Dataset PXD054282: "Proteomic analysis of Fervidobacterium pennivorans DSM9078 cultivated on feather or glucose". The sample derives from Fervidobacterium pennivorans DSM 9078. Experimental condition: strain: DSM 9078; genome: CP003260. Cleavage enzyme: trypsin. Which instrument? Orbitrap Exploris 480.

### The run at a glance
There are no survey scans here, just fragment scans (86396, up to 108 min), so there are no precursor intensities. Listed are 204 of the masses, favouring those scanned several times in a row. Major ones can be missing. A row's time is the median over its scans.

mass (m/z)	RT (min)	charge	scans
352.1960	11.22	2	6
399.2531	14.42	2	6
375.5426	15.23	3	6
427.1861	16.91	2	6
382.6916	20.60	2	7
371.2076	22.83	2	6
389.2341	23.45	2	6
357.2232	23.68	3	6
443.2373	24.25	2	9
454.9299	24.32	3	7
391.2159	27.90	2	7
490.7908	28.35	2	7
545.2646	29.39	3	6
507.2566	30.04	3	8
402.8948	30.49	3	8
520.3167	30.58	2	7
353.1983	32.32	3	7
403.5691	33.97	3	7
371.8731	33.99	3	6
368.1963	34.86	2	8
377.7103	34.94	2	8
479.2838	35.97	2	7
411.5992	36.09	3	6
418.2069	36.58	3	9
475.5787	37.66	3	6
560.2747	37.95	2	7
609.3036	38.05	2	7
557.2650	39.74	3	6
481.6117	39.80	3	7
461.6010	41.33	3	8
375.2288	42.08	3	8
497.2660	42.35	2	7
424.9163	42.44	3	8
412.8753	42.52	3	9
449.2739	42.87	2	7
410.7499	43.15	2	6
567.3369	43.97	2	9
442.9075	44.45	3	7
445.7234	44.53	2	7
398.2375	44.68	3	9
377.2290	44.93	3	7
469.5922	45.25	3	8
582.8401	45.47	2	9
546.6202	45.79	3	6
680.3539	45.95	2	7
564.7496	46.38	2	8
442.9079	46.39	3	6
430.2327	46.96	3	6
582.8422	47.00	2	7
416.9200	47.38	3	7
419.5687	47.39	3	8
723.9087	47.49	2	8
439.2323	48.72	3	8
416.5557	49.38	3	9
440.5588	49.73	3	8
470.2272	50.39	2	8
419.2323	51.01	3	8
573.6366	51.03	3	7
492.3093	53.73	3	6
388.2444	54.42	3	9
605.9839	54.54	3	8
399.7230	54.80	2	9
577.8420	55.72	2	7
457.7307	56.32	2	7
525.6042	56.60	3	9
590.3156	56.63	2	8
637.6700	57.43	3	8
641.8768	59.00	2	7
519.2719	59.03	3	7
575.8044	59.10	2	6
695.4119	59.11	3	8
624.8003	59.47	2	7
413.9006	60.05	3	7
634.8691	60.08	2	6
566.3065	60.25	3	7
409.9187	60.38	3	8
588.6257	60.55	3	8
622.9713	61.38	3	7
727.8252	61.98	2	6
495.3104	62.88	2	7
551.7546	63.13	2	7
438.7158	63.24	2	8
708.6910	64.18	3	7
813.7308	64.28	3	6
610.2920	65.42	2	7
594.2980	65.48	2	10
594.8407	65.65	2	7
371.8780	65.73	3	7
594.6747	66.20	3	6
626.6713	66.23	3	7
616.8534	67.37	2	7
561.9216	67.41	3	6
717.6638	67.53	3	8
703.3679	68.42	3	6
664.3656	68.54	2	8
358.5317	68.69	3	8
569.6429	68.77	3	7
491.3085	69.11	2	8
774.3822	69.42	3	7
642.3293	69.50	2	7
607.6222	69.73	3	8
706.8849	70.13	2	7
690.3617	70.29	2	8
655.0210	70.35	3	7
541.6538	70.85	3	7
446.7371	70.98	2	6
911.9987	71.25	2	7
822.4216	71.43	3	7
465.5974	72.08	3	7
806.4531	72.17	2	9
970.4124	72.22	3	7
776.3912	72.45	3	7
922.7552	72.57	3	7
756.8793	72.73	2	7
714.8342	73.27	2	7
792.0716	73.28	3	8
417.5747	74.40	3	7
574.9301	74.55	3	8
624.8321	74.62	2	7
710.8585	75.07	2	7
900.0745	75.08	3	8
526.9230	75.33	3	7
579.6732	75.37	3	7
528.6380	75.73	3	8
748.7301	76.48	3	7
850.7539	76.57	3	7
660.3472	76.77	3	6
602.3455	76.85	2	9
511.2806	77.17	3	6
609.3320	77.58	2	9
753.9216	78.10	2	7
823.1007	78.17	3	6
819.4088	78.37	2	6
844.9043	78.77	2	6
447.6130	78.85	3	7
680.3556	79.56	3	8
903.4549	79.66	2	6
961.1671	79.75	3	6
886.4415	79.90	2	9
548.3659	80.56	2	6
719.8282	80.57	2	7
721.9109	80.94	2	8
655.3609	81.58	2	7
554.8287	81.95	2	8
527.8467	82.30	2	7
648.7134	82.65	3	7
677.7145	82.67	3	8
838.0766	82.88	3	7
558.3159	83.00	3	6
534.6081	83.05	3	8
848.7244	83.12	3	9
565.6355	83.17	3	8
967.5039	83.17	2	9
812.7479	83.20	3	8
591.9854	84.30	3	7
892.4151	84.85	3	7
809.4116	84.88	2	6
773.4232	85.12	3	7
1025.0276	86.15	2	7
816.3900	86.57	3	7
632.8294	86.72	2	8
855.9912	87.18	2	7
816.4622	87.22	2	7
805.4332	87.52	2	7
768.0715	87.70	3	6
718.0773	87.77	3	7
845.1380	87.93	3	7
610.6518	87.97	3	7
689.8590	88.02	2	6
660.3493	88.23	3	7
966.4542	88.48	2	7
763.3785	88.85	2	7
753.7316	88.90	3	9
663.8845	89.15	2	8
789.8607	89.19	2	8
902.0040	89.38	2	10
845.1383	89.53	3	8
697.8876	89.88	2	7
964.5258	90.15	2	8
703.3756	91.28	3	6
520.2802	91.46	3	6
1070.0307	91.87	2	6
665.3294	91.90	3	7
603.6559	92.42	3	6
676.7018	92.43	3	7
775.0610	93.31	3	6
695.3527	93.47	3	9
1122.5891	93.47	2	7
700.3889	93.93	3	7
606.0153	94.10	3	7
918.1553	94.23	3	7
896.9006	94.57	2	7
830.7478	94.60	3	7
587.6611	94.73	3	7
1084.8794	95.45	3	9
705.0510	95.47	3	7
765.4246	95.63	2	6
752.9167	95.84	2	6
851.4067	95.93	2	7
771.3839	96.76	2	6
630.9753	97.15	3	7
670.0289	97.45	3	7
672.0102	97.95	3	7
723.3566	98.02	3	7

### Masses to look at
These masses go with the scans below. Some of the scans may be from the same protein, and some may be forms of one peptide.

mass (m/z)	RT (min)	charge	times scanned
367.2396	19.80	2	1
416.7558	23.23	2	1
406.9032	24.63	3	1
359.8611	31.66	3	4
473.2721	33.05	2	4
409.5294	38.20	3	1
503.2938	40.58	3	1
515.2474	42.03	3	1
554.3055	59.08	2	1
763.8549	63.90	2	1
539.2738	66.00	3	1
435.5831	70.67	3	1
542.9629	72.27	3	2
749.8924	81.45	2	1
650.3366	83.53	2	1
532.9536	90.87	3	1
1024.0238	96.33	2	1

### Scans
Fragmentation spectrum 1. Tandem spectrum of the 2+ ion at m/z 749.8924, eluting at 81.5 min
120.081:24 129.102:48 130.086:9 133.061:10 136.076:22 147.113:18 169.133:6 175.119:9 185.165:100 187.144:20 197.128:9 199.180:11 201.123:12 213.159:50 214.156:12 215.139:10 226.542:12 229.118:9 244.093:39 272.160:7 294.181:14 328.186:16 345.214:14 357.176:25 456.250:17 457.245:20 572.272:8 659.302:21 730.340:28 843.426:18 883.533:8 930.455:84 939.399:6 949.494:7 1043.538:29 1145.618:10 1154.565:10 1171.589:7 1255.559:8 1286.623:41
Assigned peaks: Imm-F (120.081), y1-H2O (129.102), y1-NH3 (130.086), Imm-Y (136.076), y1 (147.113), a2 (185.165), IS internal (201.123), b2 (213.159), ID internal (229.118), DQ internal (244.093), SLA internal (272.160), y2 (294.181), b3 (328.186), IDQ internal (357.176), y3 (457.245), y4 (572.272), y5 (659.302), y6 (730.340), y7 (843.426), y8 (930.455), y9 (1043.538), y10-NH3 (1154.565), y10 (1171.589), y11 (1286.623)
Suggested sequence: VIDQISLASDYFK [secure, 99%]

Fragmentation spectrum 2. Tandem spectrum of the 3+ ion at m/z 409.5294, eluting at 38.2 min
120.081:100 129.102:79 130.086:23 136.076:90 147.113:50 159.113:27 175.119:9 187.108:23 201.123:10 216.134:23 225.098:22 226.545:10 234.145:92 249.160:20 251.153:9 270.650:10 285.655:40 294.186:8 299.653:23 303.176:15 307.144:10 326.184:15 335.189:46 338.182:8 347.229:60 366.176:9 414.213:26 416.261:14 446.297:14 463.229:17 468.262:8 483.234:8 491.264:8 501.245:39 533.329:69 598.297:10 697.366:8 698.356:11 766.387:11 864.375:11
Assigned peaks: Imm-F (120.081), y1-H2O (129.102), y1-NH3 (130.086), Imm-Y (136.076), y1 (147.113), y2 (294.186), y5-H2O^2 (366.176), y6 (864.375)
Suggested sequence: FSKDYEYFK [probable, 90%]

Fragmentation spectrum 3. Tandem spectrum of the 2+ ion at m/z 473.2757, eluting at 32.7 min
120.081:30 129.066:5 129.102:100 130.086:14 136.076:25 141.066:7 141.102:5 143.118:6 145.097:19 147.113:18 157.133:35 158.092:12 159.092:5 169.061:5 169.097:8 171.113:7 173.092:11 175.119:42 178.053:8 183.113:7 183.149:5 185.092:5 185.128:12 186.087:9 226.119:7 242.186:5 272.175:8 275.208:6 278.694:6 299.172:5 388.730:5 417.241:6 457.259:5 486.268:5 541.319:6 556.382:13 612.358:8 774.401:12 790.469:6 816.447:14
Assigned peaks: nothing assigned
Suggested sequence: unknown

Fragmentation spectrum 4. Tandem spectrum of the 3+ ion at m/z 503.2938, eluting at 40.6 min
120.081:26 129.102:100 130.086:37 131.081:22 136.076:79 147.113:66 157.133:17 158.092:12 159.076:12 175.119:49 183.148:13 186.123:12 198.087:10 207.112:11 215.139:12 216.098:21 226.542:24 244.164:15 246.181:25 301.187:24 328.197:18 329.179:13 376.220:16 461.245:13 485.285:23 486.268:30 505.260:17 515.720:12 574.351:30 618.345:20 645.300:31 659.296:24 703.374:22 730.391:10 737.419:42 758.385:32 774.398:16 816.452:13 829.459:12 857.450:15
Assigned peaks: a2 (157.133), y1-NH3 (158.092), y1 (175.119), y4 (461.245), y6 (703.374), y7 (816.452)
Suggested sequence: ALKEHLIEIANTR [uncertain, 55%]
Probable co-eluting peptide: SATKVTADIIEAGTK, 3+, precursor 502.28. Ions: y1 (147.113), b2 (159.076), y4 (376.220), y5 (505.260), y6 (618.345), b8 (774.398)

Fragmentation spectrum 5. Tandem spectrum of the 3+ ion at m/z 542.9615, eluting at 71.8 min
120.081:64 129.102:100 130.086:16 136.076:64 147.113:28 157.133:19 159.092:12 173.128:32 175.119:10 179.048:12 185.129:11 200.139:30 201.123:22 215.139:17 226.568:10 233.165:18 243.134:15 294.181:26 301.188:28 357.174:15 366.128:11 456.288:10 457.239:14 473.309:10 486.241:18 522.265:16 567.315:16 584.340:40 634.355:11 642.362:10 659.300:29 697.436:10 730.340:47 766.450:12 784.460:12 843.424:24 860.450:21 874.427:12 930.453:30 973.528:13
Against scan 1, the neutral mass is about 128.09 Da heavier. The peaks in common include that scan's y1, y2, y3, y5, y6, y7 and y8. Moved by the same mass: that scan's b3 to 456.288 (b4 here).
Assigned peaks: Imm-F (120.081), y1-H2O (129.102), y1-NH3 (130.086), Imm-Y (136.076), y1 (147.113), LA-CO internal (157.133), IS-CO internal (173.128), LA internal (185.129), IS internal (201.123), y2 (294.181), IDQ internal (357.174), SDY internal (366.128), b4 (456.288), y3 (457.239), y9^2 (522.265), b5-NH3 (567.315), b5 (584.340), y5 (659.300), b6 (697.436), y6 (730.340), b7-H2O (766.450), b7 (784.460), y7 (843.424), y8 (930.453)
Suggested sequence: KVIDQISLASDYFK [secure, 99%]

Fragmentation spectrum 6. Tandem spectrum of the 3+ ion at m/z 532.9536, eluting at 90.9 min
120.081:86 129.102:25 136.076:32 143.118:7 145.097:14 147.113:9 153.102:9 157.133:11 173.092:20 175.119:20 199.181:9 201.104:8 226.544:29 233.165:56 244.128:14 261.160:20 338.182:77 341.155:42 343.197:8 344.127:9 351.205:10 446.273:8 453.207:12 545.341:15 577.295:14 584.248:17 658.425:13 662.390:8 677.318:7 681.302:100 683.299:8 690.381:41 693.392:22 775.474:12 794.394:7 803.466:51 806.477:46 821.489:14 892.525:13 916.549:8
Assigned peaks: Imm-Y (136.076), y1 (175.119), y2 (338.182), y5^2 (341.155), PMD internal (344.127), y3 (453.207), b5 (577.295), y4 (584.248), a6 (662.390), y5 (681.302), b6 (690.381), a7 (775.474), b7 (803.466), b8 (916.549)
Suggested sequence: KGYLDLLIPMDYR [secure, 99%]

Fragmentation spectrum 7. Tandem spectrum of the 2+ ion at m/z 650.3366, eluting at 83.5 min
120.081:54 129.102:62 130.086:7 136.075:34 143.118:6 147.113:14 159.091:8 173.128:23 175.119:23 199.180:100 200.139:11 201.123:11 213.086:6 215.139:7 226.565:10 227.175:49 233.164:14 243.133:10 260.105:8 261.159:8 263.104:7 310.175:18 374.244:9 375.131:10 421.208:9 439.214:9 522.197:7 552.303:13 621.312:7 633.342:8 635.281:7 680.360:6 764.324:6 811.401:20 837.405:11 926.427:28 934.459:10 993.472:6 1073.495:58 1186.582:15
Assigned peaks: Imm-F (120.081), y1-H2O (129.102), y1-NH3 (130.086), Imm-Y (136.075), y1 (147.113), a2 (199.180), LE-CO internal (215.139), b2 (227.175), LF-CO internal (233.164), LE internal (243.133), MQ internal (260.105), LF internal (261.159), FD internal (263.104), y2 (310.175), b3 (374.244), DMQ internal (375.131), y3-H2O (421.208), y3 (439.214), FDMQ internal (522.197), y4 (552.303), y5 (680.360), y6 (811.401), y7 (926.427), y8 (1073.495), y9 (1186.582)
Suggested sequence: ILFDMQLEYK [secure, 99%]

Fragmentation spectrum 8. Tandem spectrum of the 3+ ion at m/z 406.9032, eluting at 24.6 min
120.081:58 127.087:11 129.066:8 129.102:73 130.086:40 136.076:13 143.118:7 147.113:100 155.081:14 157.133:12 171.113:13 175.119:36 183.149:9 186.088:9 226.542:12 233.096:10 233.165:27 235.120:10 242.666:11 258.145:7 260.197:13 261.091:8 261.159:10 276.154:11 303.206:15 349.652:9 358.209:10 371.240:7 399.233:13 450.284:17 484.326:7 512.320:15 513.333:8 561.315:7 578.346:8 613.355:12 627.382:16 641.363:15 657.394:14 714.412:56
Assigned peaks: Imm-F (120.081), b2-NH3^2 (127.087), y1 (175.119), a3 (371.240), b3 (399.233), y3 (450.284), a4 (484.326), b4 (512.320), y4-NH3 (561.315), y4 (578.346), b5 (641.363)
Suggested sequence: LRELEQFKR [secure, 99%]

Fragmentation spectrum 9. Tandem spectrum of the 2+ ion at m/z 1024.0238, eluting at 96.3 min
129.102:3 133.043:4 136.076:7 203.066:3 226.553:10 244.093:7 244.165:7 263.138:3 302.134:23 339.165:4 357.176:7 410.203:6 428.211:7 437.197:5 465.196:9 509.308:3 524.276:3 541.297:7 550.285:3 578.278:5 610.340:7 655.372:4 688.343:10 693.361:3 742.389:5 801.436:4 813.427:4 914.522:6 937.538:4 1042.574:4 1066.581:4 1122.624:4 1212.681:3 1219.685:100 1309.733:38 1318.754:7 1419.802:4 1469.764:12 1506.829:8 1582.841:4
Assigned peaks: y1-H2O (129.102), Imm-C(cam) (133.043), Imm-Y (136.076), b2 (203.066), y2 (244.165), b3 (302.134), b4 (465.196), PGLQL internal (509.308), a5 (550.285), b5 (578.278), y12^2 (655.372), y6 (688.343), y7 (801.436), y8 (914.522), y9 (1042.574), y11 (1212.681), y12 (1309.733), y13 (1469.764), y14 (1582.841)
Suggested sequence: SDVYLC(cam)PGLQLISLDEPK [secure, 99%]
Probable co-eluting peptide: ENIALSTVPPVIAPLPEMR, 2+, precursor 1024.06. Ions: b2 (244.093), b3 (357.176), b4 (428.211), b5 (541.297), y6 (742.389), y7 (813.427), y10 (1122.624), y11 (1219.685), y12 (1318.754), y13 (1419.802), y14 (1506.829)

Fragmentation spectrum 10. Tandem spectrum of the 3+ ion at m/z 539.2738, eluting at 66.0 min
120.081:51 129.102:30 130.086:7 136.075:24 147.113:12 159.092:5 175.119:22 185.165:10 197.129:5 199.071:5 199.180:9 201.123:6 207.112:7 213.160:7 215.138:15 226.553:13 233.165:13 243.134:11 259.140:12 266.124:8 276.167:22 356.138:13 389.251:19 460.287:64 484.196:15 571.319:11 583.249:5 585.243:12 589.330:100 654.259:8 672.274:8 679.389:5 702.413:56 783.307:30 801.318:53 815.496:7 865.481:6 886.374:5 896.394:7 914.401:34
Assigned peaks: nothing assigned
Suggested sequence: unidentified

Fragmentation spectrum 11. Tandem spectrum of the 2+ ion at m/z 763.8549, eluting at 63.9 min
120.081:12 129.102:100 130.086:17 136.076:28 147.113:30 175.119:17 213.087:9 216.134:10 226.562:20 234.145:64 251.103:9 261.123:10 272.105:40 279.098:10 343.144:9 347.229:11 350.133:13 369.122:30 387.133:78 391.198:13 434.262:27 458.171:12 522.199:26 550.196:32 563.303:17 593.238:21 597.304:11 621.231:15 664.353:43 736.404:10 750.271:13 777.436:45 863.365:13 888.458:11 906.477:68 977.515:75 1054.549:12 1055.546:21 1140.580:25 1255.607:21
Assigned peaks: y1-H2O (129.102), y1-NH3 (130.086), Imm-Y (136.076), y1 (147.113), y2-H2O (216.134), y2 (234.145), DY-CO internal (251.103), b2 (272.105), DY internal (279.098), y3 (347.229), DYA internal (350.133), b3-H2O (369.122), b3 (387.133), y4 (434.262), a4 (522.199), b4 (550.196), y5 (563.303), a5 (593.238), b5 (621.231), y6 (664.353), b6 (750.271), y7 (777.436), b7 (863.365), y8-H2O (888.458), y8 (906.477), y9 (977.515), y10 (1140.580), y11 (1255.607)
Suggested sequence: C(pyrocam)KDYAELTESISK [favoured, 75%]

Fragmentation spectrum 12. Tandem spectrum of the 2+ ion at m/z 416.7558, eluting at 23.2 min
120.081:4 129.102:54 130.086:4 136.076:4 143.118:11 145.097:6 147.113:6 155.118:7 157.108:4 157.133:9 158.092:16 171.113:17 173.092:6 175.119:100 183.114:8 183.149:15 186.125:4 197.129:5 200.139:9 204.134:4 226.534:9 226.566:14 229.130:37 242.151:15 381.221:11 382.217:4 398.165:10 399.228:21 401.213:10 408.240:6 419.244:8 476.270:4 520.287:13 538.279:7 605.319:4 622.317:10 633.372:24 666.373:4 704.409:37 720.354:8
Assigned peaks: Imm-F (120.081), y1-H2O (157.108), y1-NH3 (158.092), y1 (175.119), b2-NH3 (183.114), b2 (200.139), parent-NH3^2 (408.240), y3 (419.244), y4 (520.287), y5 (633.372), y6 (704.409)
Suggested sequence: KAITPFR [probable, 90%]

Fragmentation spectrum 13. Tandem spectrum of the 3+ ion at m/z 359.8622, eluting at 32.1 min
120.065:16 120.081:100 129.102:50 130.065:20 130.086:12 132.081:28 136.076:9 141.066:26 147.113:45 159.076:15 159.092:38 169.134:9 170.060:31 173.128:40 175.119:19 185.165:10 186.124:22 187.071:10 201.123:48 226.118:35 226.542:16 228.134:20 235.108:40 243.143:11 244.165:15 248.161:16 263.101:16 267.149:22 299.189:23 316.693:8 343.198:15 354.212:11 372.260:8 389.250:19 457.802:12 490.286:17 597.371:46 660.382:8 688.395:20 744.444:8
Assigned peaks: Imm-F (120.081), y1-H2O (129.102), y1-NH3 (130.086), y1 (147.113), a2 (159.076), b2 (187.071), y2 (244.165), y5^2 (299.189), PQK internal (354.212), y3 (372.260), y5 (597.371), y6 (744.444)
Suggested sequence: ADFFPQKPK [secure, 99%]

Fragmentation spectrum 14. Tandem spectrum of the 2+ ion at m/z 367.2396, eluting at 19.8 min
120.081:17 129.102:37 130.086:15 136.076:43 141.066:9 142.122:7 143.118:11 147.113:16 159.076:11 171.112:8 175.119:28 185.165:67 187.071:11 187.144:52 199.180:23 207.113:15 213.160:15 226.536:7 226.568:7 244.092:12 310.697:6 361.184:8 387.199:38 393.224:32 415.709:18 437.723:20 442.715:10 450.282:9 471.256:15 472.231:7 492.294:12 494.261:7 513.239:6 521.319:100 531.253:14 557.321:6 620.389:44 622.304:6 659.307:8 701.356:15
Assigned peaks: nothing assigned
Suggested sequence: no confident match

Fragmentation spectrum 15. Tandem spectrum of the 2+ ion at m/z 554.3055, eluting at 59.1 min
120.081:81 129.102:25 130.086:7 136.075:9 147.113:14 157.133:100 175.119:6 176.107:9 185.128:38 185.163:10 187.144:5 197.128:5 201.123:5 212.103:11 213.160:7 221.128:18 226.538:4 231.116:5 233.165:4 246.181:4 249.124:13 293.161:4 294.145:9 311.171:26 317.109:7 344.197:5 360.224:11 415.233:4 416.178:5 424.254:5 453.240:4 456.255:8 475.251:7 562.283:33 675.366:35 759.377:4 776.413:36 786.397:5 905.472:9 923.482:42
Assigned peaks: Imm-F (120.081), y1-H2O (129.102), y1-NH3 (130.086), y1 (147.113), a2 (157.133), b2 (185.128), IS internal (201.123), FT-CO internal (221.128), y2 (246.181), FT internal (249.124), SDN internal (317.109), y3 (360.224), b4-H2O (415.233), SDNV internal (416.178), y8-H2O^2 (453.240), y4 (475.251), y5 (562.283), y6 (675.366), y7 (776.413), y8-H2O (905.472), y8 (923.482)
Suggested sequence: AIFTISDNVK [secure, 99%]

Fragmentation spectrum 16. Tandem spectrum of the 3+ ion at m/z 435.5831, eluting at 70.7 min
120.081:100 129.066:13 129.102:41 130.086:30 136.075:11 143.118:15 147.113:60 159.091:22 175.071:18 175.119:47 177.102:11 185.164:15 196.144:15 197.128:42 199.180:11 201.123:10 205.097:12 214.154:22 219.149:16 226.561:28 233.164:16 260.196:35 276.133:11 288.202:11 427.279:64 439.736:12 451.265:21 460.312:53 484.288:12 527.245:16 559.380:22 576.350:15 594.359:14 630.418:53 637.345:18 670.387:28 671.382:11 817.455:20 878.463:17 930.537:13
Assigned peaks: Imm-F (120.081), b2 (129.066), y1-H2O (129.102), y1-NH3 (130.086), y1 (147.113), y2 (260.196), b3 (276.133), y4 (484.288), y6 (670.387), y7 (817.455), y8 (930.537)
Suggested sequence: AGFVLFSVSHIK [secure, 99%]

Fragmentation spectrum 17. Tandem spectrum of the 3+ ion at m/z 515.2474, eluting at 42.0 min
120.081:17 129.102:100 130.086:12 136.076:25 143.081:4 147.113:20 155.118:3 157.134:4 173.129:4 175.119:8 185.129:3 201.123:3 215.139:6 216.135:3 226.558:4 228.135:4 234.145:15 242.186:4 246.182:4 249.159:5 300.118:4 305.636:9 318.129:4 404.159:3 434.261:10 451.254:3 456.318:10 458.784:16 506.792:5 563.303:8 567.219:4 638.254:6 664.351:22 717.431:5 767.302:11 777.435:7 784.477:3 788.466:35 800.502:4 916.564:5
Assigned peaks: y1-H2O (129.102), y1-NH3 (130.086), Imm-Y (136.076), y1 (147.113), y2-H2O (216.135), y2 (234.145), TES-H2O internal (300.118), TES internal (318.129), b3 (404.159), y4 (434.261), y5 (563.303), b4 (567.219), b5 (638.254), y6 (664.351), b6 (767.302), y7 (777.435)
Suggested sequence: C(cam)KDYAELTESISK [secure, 99%]
Probable co-eluting peptide: IKANFPLVK, 2+, precursor 515.33. Ions: b2 (242.186), y2 (246.182), y4 (456.318), y6 (717.431), y7 (788.466), y8 (916.564)

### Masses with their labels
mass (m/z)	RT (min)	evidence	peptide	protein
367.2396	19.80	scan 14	unassigned	-
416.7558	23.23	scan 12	KAITPFR	Glycosyl hydrolase-like 10 domain-containing protein (H9UC85)
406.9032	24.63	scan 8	LRELEQFKR	Flagellar hook-associated protein 3 (H9UEU1)
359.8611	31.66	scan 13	ADFFPQKPK	Glycosyl hydrolase-like 10 domain-containing protein (H9UC85)
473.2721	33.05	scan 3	unassigned	-
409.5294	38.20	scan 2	FSKDYEYFK	Glycosyl hydrolase-like 10 domain-containing protein (H9UC85)
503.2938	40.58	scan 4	ALKEHLIEIANTR (uncertain)	Flagellar hook-associated protein 3 (H9UEU1), if the peptide is right
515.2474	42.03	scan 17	C(cam)KDYAELTESISK	Glycosyl hydrolase-like 10 domain-containing protein (H9UC85)
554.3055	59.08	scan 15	AIFTISDNVK	Glycosyl hydrolase-like 10 domain-containing protein (H9UC85)
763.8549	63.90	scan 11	C(pyrocam)KDYAELTESISK (uncertain)	Glycosyl hydrolase-like 10 domain-containing protein (H9UC85), if the peptide is right
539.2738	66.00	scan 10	unassigned	-
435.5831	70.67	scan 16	AGFVLFSVSHIK	Glycosyl hydrolase-like 10 domain-containing protein (H9UC85)
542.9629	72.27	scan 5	KVIDQISLASDYFK	Glycosyl hydrolase-like 10 domain-containing protein (H9UC85)
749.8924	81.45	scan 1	VIDQISLASDYFK	Glycosyl hydrolase-like 10 domain-containing protein (H9UC85)
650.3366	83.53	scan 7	ILFDMQLEYK	Glycosyl hydrolase-like 10 domain-containing protein (H9UC85)
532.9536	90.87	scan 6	KGYLDLLIPMDYR	Glycosyl hydrolase-like 10 domain-containing protein (H9UC85)
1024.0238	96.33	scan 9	SDVYLC(cam)PGLQLISLDEPK	Glycosyl hydrolase-like 10 domain-containing protein (H9UC85)

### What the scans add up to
- Scans 1, 2, 5, 6, 7, 9, 12, 13, 15, 16 and 17: 11 peptides of Glycosyl hydrolase-like 10 domain-containing protein (Ferpe_1019, H9UC85). These scans cover residues 565-577, 585-638, 640-648, 654-660, 703-725 and 755-763 of its 967 residues. Scan 11 may belong here too.